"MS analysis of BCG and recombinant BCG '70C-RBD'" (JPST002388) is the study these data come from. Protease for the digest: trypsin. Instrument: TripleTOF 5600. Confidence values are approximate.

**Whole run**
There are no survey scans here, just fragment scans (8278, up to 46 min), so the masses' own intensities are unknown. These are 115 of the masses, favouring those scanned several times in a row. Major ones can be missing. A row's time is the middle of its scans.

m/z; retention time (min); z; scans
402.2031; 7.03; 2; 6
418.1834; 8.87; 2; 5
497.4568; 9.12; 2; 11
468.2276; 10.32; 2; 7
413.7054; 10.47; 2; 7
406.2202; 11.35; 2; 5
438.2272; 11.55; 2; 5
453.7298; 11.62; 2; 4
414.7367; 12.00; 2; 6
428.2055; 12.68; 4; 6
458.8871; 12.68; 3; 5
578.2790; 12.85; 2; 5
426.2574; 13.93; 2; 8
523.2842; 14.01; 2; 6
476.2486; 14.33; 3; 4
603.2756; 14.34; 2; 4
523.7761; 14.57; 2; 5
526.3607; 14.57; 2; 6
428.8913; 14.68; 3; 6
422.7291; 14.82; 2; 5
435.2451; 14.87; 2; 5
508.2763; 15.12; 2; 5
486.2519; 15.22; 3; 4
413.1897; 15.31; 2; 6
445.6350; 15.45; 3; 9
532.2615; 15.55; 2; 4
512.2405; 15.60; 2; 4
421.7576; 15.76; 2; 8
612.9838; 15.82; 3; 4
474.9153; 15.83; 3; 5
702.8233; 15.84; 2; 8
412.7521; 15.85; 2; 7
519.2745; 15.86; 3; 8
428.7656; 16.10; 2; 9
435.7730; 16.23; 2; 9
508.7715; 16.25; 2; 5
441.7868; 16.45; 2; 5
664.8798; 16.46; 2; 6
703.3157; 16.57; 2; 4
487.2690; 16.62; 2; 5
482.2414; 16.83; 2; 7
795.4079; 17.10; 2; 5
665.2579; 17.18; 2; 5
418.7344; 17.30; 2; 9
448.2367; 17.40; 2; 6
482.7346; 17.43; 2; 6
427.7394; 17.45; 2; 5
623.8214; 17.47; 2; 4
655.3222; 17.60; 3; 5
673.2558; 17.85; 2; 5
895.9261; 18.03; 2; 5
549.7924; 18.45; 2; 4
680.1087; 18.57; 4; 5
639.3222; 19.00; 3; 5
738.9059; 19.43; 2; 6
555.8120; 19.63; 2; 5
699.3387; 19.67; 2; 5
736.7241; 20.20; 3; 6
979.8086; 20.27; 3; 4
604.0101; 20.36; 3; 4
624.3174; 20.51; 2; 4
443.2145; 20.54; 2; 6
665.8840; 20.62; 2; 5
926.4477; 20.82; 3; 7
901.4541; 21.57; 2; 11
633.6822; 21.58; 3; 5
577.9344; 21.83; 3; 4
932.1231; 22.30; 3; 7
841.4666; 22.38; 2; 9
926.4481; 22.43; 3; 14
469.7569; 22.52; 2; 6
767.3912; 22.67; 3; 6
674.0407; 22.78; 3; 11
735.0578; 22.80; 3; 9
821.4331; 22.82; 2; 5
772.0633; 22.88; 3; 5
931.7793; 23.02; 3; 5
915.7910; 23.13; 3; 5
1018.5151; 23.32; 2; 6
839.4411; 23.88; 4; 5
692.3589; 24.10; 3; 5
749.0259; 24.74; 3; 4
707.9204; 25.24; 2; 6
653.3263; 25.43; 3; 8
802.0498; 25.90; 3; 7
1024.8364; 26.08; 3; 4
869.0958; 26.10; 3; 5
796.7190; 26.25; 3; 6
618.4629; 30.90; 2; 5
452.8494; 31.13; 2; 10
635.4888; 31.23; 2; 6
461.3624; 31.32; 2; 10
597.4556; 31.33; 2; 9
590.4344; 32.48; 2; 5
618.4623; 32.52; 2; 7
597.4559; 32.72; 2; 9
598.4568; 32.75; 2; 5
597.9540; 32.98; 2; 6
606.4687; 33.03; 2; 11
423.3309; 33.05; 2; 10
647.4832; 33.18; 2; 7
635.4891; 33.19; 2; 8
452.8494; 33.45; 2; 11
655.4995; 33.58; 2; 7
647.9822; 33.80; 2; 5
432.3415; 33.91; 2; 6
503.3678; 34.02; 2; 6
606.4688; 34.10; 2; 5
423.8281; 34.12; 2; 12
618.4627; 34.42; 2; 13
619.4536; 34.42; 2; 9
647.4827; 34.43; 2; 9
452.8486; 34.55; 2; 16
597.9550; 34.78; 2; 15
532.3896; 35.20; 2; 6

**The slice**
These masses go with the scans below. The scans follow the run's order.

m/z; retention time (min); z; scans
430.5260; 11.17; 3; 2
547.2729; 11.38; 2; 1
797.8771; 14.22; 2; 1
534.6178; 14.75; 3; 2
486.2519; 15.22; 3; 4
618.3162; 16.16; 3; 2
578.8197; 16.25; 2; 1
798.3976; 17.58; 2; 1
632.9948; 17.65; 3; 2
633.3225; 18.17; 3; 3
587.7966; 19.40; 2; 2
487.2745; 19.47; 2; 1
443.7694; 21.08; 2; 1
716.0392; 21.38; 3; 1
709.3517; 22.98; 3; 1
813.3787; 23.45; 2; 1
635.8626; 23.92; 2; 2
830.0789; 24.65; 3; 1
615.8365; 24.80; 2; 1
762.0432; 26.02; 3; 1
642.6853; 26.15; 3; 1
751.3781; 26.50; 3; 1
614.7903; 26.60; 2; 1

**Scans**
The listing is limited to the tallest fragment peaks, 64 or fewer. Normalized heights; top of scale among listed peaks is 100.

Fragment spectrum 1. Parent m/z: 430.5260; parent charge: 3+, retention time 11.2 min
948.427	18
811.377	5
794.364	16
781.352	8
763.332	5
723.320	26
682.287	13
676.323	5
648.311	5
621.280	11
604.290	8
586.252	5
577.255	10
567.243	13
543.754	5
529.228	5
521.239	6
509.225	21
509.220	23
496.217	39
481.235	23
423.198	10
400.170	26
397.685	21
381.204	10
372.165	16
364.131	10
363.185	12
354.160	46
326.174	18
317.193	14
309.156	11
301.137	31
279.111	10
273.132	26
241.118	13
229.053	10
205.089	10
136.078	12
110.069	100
Labelled peaks: imm. H at 110.069, b3-H2O at 354.160, y5 at 496.217, b2 at 301.137, a2 at 273.132, b6 at 723.320, a4 at 481.235, b7^2 at 397.685, b4 at 509.225, b9 at 948.427, b3 at 372.165, b7 at 794.364, y6 at 567.243, y7 at 682.287, imm. Y at 136.078, int. APGH at 363.185, y2 at 205.089, int. AHVD at 423.198, y8 at 781.352, y8-H2O at 763.332
Best candidate: HYAHVDAPGHAD [99%]

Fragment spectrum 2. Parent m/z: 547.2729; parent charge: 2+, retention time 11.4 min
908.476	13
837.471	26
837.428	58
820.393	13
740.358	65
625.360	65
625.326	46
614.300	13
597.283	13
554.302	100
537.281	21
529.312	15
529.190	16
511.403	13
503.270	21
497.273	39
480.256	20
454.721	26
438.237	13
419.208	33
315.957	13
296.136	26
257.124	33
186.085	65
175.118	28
Labelled peaks: y5 at 554.302, b2 at 186.085, y7 at 740.358, y8 at 837.428, y6 at 625.326, y4 at 497.273, b3 at 257.124, y8^2 at 419.208, y1 at 175.118, y9^2 at 454.721, y5-NH3 at 537.281, y4-NH3 at 480.256, b7 at 597.283, y8-NH3 at 820.393, y9 at 908.476
Best candidate: ANAPDAGPPQR [99%]

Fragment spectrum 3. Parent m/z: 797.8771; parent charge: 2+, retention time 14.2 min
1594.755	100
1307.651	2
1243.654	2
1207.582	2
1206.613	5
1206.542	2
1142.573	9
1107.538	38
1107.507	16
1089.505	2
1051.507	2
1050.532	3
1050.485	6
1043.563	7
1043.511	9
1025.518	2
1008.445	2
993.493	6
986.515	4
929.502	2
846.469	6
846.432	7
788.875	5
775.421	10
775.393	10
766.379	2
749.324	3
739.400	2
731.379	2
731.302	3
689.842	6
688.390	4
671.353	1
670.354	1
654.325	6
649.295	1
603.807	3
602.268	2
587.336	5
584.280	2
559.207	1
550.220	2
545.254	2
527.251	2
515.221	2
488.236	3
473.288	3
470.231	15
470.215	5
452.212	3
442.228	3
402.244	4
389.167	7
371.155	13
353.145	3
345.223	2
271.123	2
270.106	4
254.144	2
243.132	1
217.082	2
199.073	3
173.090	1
Labelled peaks: parent at 1594.755, y12 at 1107.507, b5-H2O at 470.231, b4-H2O at 371.155, y8 at 775.393, y12-CH4SO at 1043.511, b4 at 389.167, y9 at 846.432, y10 at 993.493, y11 at 1050.485, y14^2 at 654.325, y15^2 at 689.842, y13 at 1206.613, y6 at 587.336, parent-H2O^2 at 788.875, y4 at 402.244, b3-H2O at 270.106, y11-CH4SO at 986.515, y7 at 688.390, y13^2 at 603.807, y5 at 473.288, b2-H2O at 199.073, b5 at 488.236, b8-H2O at 731.302, b8 at 749.324, y14 at 1307.651, b2 at 217.082, y12-H2O at 1089.505, b7-H2O at 584.280, b7 at 602.268, y14-CH4SO at 1243.654, y16-H2O^2 at 731.379, y3 at 345.223, b6-H2O at 527.251, b6 at 545.254, b11 at 1008.445, int. TA at 173.090, y7-H2O at 670.354, y7-NH3 at 671.353
Best candidate: DTATVGGM[Oxidation]ASTNAGGLR [99%]

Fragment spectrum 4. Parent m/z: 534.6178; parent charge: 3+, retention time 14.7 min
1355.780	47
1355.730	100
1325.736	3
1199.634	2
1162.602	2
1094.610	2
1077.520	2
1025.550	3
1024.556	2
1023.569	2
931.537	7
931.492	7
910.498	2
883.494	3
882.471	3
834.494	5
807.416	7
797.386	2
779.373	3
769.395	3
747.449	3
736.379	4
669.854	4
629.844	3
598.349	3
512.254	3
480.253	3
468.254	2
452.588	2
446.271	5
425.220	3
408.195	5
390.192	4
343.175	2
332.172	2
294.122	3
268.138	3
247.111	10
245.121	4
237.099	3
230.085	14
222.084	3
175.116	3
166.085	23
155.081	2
Labelled peaks: y13 at 1355.730, b2 at 247.111, y9 at 931.537, y4 at 446.271, y8 at 834.494, y2-NH3 at 245.121, y13-NH3^2 at 669.854, y1 at 175.116, int. PGNR at 425.220, y12^2 at 629.844, y7 at 747.449, int. PG at 155.081, y13^3 at 452.588
Best candidate: VM[Oxidation]PGNRPSTSILASR [99%]

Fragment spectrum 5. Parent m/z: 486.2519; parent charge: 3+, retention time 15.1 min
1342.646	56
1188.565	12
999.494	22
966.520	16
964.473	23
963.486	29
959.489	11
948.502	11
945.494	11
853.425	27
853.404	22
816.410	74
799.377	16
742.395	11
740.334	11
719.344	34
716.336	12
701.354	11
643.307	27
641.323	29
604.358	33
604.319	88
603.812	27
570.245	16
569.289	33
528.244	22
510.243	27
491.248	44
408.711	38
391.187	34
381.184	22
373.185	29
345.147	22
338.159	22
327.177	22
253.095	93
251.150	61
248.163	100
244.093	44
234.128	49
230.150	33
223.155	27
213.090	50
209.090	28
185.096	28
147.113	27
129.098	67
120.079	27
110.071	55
Labelled peaks: y2 at 248.163, int. HD at 253.095, y5 at 604.319, y7 at 816.410, b2 at 251.150, imm. H at 110.071, int. PD at 213.090, int. NE at 244.093, y4 at 491.248, y7^2 at 408.711, y6 at 719.344, y2-H2O at 230.150, y8 at 963.486, b5 at 641.323, int. PD-CO at 185.096, imm. F at 120.079, y1 at 147.113, a2 at 223.155, y10^2 at 603.812, b7 at 853.425, int. HDK at 381.184, int. NET at 345.147, y7-NH3 at 799.377, b8 at 966.520, y10-H2O at 1188.565, y6-H2O at 701.354, y8-H2O at 945.494, b8-H2O at 948.502
Best candidate: LHDKFPDLNETK [99%]

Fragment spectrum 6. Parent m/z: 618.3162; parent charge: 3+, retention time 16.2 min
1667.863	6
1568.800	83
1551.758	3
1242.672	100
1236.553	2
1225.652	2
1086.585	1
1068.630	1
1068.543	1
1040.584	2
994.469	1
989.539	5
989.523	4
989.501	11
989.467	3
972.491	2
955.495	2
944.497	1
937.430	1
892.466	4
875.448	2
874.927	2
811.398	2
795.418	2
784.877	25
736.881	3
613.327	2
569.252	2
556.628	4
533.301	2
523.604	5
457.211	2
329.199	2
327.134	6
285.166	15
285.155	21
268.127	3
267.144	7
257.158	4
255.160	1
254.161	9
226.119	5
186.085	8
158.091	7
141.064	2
Labelled peaks: y11 at 1242.672, y14 at 1568.800, y14^2 at 784.877, b3 at 285.155, y9 at 989.501, int. PR at 254.161, b2 at 186.085, a2 at 158.091, b3-H2O at 267.144, int. PND at 327.134, y15 at 1667.863, y14^3 at 523.604, y15^3 at 556.628, a3 at 257.158, y8 at 892.466, y14-NH3 at 1551.758, b3-NH3 at 268.127, y8-NH3 at 875.448, y9-NH3 at 972.491, y11-NH3 at 1225.652, y7 at 795.418, int. PPM[Dioxidation]V at 457.211, y5 at 533.301, y11-NH3^2 at 613.327, int. PR iso1 at 255.160
Best candidate: NAVPNDPRPPM[Dioxidation]VTSGLR [40%]

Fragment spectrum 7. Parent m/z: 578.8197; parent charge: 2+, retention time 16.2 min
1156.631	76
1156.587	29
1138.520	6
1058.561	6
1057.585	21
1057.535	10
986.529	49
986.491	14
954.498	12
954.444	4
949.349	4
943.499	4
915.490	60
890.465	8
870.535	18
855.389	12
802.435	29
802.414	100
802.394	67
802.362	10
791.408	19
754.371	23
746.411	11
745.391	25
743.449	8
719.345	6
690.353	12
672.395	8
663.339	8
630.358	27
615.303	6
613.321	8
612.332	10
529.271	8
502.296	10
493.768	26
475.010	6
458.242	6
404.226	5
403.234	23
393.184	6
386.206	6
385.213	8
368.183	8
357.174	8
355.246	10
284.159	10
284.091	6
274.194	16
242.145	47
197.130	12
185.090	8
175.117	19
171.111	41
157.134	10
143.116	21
Labelled peaks: y7 at 802.414, parent at 1156.631, y8 at 915.490, y9 at 986.529, b3 at 242.145, b2 at 171.111, y5 at 630.358, y9^2 at 493.768, y6 at 745.391, y3 at 403.234, a2 at 143.116, y10 at 1057.585, y1 at 175.117, y2 at 274.194, y4 at 502.296, b4 at 355.246, y5-H2O at 612.332, int. QVE at 357.174, y3-H2O at 385.213, y10^2 at 529.271, y5-NH3 at 613.321, y8^2 at 458.242, y3-NH3 at 386.206, y7-NH3^2 at 393.184
Best candidate: VAALGDQVEVR [99%]

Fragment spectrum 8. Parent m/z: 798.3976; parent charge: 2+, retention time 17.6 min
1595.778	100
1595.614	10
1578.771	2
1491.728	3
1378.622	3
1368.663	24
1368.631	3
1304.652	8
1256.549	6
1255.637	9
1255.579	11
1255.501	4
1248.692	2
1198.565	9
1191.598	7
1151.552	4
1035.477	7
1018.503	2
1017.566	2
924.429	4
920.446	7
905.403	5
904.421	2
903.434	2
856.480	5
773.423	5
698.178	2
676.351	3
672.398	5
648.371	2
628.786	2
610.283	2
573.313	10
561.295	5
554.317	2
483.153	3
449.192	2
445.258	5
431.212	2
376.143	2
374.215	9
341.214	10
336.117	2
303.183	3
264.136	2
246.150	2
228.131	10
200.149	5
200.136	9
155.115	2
Labelled peaks: parent at 1595.778, y12 at 1368.663, y11 at 1255.579, y5 at 573.313, b2 at 228.131, b3 at 341.214, a2 at 200.136, y10 at 1198.565, y3 at 374.215, y12-CH4SO at 1304.652, y8 at 920.446, y9 at 1035.477, y6 at 672.398, y4 at 445.258, b5 at 561.295, y7 at 773.423, b10 at 1151.552, b8 at 924.429, y2 at 303.183, int. GYDM[Oxidation] at 483.153, b6 at 676.351, y8-NH3 at 903.434, y9-NH3 at 1018.503, int. GYD at 336.117
Best candidate: NIIGYDM[Oxidation]TVQAAQR [99%]

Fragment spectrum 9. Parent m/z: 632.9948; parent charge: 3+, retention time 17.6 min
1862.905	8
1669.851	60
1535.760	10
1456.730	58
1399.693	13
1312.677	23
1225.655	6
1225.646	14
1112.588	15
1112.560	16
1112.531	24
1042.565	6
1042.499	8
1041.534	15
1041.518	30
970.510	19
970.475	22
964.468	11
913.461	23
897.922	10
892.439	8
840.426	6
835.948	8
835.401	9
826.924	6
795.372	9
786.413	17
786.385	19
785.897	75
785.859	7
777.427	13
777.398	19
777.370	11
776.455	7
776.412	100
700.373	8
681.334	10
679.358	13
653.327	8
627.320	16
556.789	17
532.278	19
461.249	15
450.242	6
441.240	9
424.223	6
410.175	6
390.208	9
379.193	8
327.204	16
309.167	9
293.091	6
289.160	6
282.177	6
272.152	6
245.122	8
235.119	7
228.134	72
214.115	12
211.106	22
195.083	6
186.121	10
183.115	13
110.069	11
Labelled peaks: y8 at 776.412, y17^2 at 785.897, b2 at 228.134, y18 at 1669.851, y16 at 1456.730, y11 at 1041.518, y14 at 1312.677, y9 at 913.461, y10 at 970.475, b2-NH3 at 211.106, y6 at 532.278, y12^2 at 556.789, parent-NH3^3 at 627.320, b3 at 327.204, y12 at 1112.560, y5 at 461.249, y13 at 1225.646, y7 at 679.358, y15 at 1399.693, int. NV at 214.115, y17-NH3^2 at 777.370, imm. H at 110.069, int. NV-CO at 186.121, y18^2 at 835.401, b4 at 441.240, y4 at 390.208, y15^2 at 700.373, y19^2 at 892.439, int. HP at 235.119, y3 at 289.160, b4-NH3 at 424.223, y18-NH3^2 at 826.924
Best candidate: LNVNGSSLAAGHPFAATGGR [99%]

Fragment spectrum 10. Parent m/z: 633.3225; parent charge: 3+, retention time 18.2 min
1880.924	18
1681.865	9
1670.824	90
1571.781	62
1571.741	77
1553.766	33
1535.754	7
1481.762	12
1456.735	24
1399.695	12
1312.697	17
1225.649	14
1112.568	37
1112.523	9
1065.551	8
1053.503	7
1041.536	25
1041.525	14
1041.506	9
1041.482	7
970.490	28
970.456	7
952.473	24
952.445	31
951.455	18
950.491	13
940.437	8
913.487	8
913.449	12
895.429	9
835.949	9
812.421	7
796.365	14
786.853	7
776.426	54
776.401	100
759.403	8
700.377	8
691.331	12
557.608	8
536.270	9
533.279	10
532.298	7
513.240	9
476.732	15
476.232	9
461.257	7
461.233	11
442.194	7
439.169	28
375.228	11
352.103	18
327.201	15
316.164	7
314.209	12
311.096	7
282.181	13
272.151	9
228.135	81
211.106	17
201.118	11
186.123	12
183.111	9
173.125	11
Against scan 9, this peptide measures about 0.98 Da heavier. Shared peaks include that scan's y10, y11, y12, y13, y14, y15, y15^2 and y16. Moved by the same mass: scan 9's y18 to 1670.824.
Labelled peaks: y8 at 776.401, y18 at 1670.824, b2 at 228.135, y17 at 1571.741, y12 at 1112.568, y17-H2O at 1553.766, y10 at 970.490, y10-H2O at 952.473, y16 at 1456.735, b2-NH3 at 211.106, y14 at 1312.697, y10-H2O^2 at 476.732, b3 at 327.201, y13 at 1225.649, y11 at 1041.525, y15 at 1399.695, y15-H2O^2 at 691.331, y9 at 913.449, y18^2 at 835.949, y9-H2O at 895.429, y8-NH3 at 759.403, y15^2 at 700.377, y18^3 at 557.608, y5 at 461.257, int. PFA at 316.164, y6 at 532.298
Best candidate: LNVN[Deamidated]GSSLAAGHPFAATGGR [95%]

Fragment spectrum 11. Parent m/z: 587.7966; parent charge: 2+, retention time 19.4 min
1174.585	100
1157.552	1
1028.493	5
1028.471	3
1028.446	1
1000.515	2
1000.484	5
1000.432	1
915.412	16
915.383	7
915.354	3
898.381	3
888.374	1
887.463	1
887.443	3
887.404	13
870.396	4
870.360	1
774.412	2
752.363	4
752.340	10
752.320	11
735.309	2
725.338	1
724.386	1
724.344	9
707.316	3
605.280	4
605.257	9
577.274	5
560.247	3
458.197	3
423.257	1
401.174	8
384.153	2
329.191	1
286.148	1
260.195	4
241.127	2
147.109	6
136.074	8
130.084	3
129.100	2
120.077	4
Labelled peaks: parent at 1174.585, a7 at 887.404, b6 at 752.340, a6 at 724.344, b5 at 605.257, imm. Y at 136.074, b3 at 401.174, b7 at 915.383, y1 at 147.109, y8-H2O at 1000.484, a5 at 577.274, y2 at 260.195, b8 at 1028.471, y1-NH3 at 130.084, b4 at 458.197, y1-H2O at 129.100, b3-NH3 at 384.153, y6 at 774.412, b6-NH3 at 735.309, b2 at 286.148, y3 at 423.257, a6 iso1 at 725.338
Best candidate: REDGFFYIK [99%]

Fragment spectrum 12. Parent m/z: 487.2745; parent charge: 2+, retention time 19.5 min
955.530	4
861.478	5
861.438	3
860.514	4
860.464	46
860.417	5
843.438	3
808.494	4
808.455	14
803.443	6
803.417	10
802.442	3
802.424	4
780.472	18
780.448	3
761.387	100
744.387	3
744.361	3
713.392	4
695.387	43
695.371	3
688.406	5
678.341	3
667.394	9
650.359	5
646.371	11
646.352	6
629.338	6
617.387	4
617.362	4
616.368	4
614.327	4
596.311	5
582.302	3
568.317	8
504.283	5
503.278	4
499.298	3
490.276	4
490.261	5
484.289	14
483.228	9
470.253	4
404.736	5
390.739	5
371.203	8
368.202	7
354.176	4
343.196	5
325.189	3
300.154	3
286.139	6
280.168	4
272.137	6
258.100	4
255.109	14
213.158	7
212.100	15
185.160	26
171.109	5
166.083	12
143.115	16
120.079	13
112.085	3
Labelled peaks: y6 at 761.387, y7 at 860.464, b6 at 695.387, a2 at 185.160, a7 at 780.472, int. PN at 212.100, b4 at 484.289, b7 at 808.455, imm. F at 120.079, y1 at 166.083, y5 at 646.371, a6 at 667.394, int. DRPN at 483.228, int. VDR at 371.203, int. RPN at 368.202, b2 at 213.158, int. DR at 272.137, y5-NH3 at 629.338, b7^2 at 404.736, y4 at 490.261, y7 iso1 at 861.478, y7-NH3 at 843.438, int. PNL at 325.189, y6-NH3 at 744.361, imm. R-NH3 at 112.085, b6-NH3 at 678.341
Best candidate: IVDRPNLF [99%]

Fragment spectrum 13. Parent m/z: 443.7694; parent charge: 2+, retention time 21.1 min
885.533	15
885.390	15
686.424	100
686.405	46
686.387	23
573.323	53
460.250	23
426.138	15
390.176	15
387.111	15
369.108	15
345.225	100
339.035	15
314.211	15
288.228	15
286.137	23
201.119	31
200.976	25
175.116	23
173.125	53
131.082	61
Labelled peaks: y3 at 345.225, y6 at 686.424, a2 at 173.125, y5 at 573.323, b2 at 201.119, y1 at 175.116, int. LDG at 286.137, y4 at 460.250, b3 at 314.211
Best candidate: SLLLDGLR [99%]

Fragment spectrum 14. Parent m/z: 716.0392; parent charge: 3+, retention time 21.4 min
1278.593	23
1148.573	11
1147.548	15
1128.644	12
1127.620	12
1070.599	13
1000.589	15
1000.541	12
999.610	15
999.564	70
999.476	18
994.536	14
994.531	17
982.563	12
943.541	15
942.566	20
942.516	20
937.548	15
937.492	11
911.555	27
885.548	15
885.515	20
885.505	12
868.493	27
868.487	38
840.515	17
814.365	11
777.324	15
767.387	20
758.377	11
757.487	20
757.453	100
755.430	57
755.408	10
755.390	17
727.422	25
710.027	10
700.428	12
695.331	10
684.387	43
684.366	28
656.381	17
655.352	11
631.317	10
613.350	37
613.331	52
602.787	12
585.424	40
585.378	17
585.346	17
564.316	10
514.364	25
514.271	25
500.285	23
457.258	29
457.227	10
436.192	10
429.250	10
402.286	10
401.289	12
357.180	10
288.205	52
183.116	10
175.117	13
Labelled peaks: y7 at 757.453, y10 at 999.564, y2 at 288.205, b8 at 684.387, y5 at 585.424, y8-NH3 at 868.487, b7 at 613.350, b5 at 457.258, b10 at 868.493, b6 at 514.271, y4 at 514.364, a9 at 727.422, y10^2 at 500.285, y13 at 1278.593, y8 at 885.515, y9 at 942.516, y16^2 at 767.387, a7 at 585.346, a8 at 656.381, a10 at 840.515, b13 at 1147.548, y11 at 1070.599, y1 at 175.117, y10-NH3 at 982.563, y12 at 1127.620, y3 at 401.289, b14^2 at 602.787, y6 at 700.428, y16-H2O^2 at 758.377, int. GDAL at 357.180, a5 at 429.250, parent-H2O^3 at 710.027, y12^2 at 564.316, b15^2 at 631.317, b16^2 at 695.331, b9 at 755.408
Best candidate: RGSGVGVAALC[Trioxidation]GAGGQGDALILR [90%]

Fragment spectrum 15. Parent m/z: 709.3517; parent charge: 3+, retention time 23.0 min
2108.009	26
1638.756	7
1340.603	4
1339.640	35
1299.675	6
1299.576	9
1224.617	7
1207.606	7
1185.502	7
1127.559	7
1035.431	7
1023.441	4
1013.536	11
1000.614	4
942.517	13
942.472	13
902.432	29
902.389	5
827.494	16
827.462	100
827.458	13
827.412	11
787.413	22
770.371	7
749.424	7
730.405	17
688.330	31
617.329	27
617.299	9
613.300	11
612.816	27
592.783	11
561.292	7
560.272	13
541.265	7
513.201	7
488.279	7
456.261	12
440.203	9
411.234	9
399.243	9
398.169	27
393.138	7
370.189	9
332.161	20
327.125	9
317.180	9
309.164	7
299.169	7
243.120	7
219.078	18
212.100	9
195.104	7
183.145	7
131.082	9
Labelled peaks: y7 at 827.462, y12 at 1339.640, b7 at 688.330, b9 at 902.432, y5 at 617.329, y11^2 at 612.816, int. DPNA at 398.169, b8 at 787.413, b3 at 332.161, b2 at 219.078, y6 at 730.405, b5 at 560.272, y8 at 942.472, y9 at 1013.536, int. PN at 212.100, int. DPN at 327.125, b6 at 617.299, b13 at 1299.576, y5^2 at 309.164, y4 at 488.279, y11 at 1224.617, y10 at 1127.559, y11-NH3 at 1207.606, b16 at 1638.756
Best candidate: AM[Oxidation]ILDGAVDPNADPIEAELR [99%]

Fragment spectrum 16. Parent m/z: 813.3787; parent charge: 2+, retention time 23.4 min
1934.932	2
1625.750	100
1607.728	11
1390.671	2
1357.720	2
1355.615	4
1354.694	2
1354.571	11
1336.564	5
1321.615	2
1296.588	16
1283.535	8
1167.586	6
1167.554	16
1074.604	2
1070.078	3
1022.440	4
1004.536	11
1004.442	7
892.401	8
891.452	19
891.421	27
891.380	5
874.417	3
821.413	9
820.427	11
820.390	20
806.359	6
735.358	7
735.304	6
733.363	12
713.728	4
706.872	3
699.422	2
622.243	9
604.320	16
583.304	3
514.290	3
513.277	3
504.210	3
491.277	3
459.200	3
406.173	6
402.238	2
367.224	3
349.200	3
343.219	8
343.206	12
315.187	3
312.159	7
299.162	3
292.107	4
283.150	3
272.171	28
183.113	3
Labelled peaks: parent at 1625.750, y2 at 272.171, y8 at 891.421, y7 at 820.390, y5 at 604.320, y11 at 1296.588, y10 at 1167.554, y3 at 343.206, y6 at 733.363, b12 at 1354.571, y9 at 1004.536, b5 at 622.243, b11 at 1283.535, b3-H2O at 312.159, b9-H2O at 1004.442, b7 at 806.359, b6 at 735.304, b12-H2O at 1336.564, b9 at 1022.440, y8-NH3 at 874.417, b4 at 459.200
Best candidate: DTLEM[Dioxidation]IASENFAPR [90%]

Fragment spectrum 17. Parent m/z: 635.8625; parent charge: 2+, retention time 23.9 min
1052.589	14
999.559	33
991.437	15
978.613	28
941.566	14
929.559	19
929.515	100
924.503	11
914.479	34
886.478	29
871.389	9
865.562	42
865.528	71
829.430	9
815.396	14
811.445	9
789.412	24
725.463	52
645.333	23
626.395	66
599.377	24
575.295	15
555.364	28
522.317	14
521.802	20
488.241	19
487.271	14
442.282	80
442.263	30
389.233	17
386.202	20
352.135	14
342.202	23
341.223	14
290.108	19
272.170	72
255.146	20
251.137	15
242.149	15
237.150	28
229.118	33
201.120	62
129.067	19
Labelled peaks: y9 at 929.515, y4 at 442.282, y2 at 272.170, y9-CH4SO at 865.528, y6 at 626.395, a2 at 201.120, y7 at 725.463, b2 at 229.118, b10 at 999.559, b9 at 886.478, y5 at 555.364, y10-CH4SO at 978.613, b3 at 342.202, b6 at 645.333, y2-NH3 at 255.146, y10^2 at 521.802, int. ALG at 242.149, int. VALG at 341.223, b8-H2O at 811.445, b8 at 829.430
Best candidate: DIIGM[Oxidation]VALGLPR [99%]

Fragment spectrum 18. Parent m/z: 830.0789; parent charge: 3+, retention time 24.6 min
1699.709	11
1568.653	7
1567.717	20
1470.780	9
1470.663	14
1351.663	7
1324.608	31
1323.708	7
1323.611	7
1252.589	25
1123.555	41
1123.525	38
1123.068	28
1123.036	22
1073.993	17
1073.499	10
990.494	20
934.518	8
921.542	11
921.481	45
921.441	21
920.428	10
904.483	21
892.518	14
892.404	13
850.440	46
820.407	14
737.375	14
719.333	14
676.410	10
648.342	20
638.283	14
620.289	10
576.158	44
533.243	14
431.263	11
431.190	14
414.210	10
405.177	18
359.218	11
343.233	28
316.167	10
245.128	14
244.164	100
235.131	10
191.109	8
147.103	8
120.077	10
Labelled peaks: y2 at 244.164, b8 at 850.440, b9 at 921.481, b21^2 iso1 at 1123.555, b21^2 iso1 at 1123.525, y3 at 343.233, y11 at 1252.589, b21^2 at 1123.036, y6 at 648.342, y9 at 990.494, int. VM[Dioxidation]AA at 405.177, b20^2 iso1 at 1073.993, int. PF at 245.128, int. PFAD at 431.190, b5-H2O at 533.243, b6 at 638.283, int. APF at 316.167, b6-H2O at 620.289, b20^2 at 1073.499, b13 at 1351.663, y12 at 1323.611
Best candidate: LDHNASVLAPFADFDQVM[Dioxidation]AAVPK [90%]

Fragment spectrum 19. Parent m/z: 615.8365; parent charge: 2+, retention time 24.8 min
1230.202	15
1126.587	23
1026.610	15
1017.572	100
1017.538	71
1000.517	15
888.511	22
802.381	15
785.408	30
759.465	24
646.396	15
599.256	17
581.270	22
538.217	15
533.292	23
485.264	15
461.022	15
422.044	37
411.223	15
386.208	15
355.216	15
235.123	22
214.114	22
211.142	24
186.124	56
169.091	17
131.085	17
Labelled peaks: y9 at 1017.538, a2 at 186.124, y7 at 759.465, y5 at 533.292, b2 at 214.114, y8 at 888.511, int. EELL at 485.264, y6 at 646.396, y9-NH3 at 1000.517
Best candidate: NVEELLDSLAK [90%]

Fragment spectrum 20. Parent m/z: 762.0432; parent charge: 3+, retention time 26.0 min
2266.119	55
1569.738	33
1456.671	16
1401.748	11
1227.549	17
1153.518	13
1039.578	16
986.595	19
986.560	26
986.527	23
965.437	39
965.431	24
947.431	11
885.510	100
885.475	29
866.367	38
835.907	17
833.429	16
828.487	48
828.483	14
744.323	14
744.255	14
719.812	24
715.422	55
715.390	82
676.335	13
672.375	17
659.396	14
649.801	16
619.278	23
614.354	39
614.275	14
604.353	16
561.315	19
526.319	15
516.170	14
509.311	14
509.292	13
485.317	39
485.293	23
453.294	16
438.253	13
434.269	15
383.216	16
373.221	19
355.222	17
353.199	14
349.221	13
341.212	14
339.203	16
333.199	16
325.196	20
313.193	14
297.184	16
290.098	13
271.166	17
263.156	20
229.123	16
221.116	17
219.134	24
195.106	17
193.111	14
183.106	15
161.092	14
Labelled peaks: y9 at 885.510, y7 at 715.390, y5 at 485.317, y6 at 614.354, b9 at 965.437, b8 at 866.367, b15 at 1569.738, y10 at 986.560, b11 at 1227.549, y11-H2O at 1039.578, int. PAGL at 339.203, b14 at 1456.671, y9-H2O^2 at 434.269, y8 at 828.483, b9-H2O at 947.431, y14-NH3 at 1401.748
Best candidate: W[Dioxidation]ADSFGGLVFDATGITEPAGLK [35%]

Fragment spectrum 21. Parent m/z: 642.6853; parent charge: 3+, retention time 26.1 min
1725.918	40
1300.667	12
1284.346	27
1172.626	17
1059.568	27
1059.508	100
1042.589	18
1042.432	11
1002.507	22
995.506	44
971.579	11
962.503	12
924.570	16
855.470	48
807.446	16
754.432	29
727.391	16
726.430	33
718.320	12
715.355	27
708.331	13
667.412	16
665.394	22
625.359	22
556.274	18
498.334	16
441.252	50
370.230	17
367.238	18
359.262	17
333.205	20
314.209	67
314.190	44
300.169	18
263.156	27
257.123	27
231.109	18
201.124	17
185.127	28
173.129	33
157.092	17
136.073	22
Labelled peaks: y9 at 1059.508, b3 at 314.209, y7 at 855.470, y17 at 1725.918, a2 at 173.129, y6 at 726.430, b9 at 754.432, int. IA at 185.127, int. AGAG at 257.123, imm. Y at 136.073, b8-H2O at 665.394, y8 at 1002.507, y3 at 359.262, b2 at 201.124, y10 at 1172.626, b5 at 498.334, b11 at 924.570, y12 at 1300.667
Best candidate: SIIIAGAGAIGM[Oxidation]EFGYVLK [99%]

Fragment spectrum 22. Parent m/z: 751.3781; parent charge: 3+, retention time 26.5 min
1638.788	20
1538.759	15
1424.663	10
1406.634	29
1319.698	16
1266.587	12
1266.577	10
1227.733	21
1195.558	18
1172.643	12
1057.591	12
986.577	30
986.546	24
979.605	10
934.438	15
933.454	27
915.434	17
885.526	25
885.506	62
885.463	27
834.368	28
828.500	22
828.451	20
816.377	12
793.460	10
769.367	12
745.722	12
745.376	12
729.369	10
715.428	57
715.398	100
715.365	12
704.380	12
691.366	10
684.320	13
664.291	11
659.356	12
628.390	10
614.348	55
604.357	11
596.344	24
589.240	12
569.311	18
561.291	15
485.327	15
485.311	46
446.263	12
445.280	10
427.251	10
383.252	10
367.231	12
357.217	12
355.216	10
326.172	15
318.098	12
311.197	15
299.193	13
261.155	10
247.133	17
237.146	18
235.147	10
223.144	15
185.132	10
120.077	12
Labelled peaks: y7 at 715.398, y9 at 885.506, y6 at 614.348, y5 at 485.311, b14-H2O at 1406.634, b8 at 834.368, b9 at 933.454, y10 at 986.546, y6-H2O at 596.344, y8 at 828.500, b16 at 1638.788, b11 at 1195.558, b9-H2O at 915.434, y13 at 1319.698, parent-H2O^3 at 745.376, b5-H2O at 589.240, parent-NH3^3 at 745.722, b8-H2O at 816.377, y11 at 1057.591, y12 at 1172.643, b6 at 664.291, b14 at 1424.663, b12 at 1266.577
Best candidate: WADSFGGLVFDATGITEPAGLK [99%]

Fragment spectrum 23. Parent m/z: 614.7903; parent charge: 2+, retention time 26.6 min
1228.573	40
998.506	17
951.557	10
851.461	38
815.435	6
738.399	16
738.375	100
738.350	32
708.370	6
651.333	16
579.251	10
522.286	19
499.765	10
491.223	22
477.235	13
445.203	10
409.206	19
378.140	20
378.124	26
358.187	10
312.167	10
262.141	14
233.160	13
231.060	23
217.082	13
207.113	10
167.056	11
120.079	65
Labelled peaks: y6 at 738.375, imm. F at 120.079, parent at 1228.573, y7 at 851.461, b3 at 378.124, b2 at 231.060, b4 at 491.223, y4 at 522.286, y3 at 409.206, y8 at 998.506, y5 at 651.333, y2 at 262.141, int. SE at 217.082, int. FISE at 477.235, y8^2 at 499.765
Best candidate: DDFISELFDK [99%]

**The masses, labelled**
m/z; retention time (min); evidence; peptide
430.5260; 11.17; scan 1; HYAHVDAPGHAD
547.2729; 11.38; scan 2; ANAPDAGPPQR
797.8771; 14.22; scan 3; DTATVGGM[Oxidation]ASTNAGGLR
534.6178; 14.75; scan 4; VM[Oxidation]PGNRPSTSILASR
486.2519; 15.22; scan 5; LHDKFPDLNETK
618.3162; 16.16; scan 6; NAVPNDPRPPM[Dioxidation]VTSGLR (only a guess)
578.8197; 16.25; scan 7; VAALGDQVEVR
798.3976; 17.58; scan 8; NIIGYDM[Oxidation]TVQAAQR
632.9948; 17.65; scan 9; LNVNGSSLAAGHPFAATGGR
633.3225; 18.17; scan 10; LNVN[Deamidated]GSSLAAGHPFAATGGR
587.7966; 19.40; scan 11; REDGFFYIK
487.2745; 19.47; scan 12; IVDRPNLF
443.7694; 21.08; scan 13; SLLLDGLR
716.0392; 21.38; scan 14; RGSGVGVAALC[Trioxidation]GAGGQGDALILR
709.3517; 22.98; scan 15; AM[Oxidation]ILDGAVDPNADPIEAELR
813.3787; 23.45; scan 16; DTLEM[Dioxidation]IASENFAPR
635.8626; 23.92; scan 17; DIIGM[Oxidation]VALGLPR
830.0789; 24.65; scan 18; LDHNASVLAPFADFDQVM[Dioxidation]AAVPK
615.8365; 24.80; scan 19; NVEELLDSLAK
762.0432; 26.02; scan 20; W[Dioxidation]ADSFGGLVFDATGITEPAGLK (only a guess)
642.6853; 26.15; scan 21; SIIIAGAGAIGM[Oxidation]EFGYVLK
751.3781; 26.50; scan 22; WADSFGGLVFDATGITEPAGLK
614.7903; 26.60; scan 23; DDFISELFDK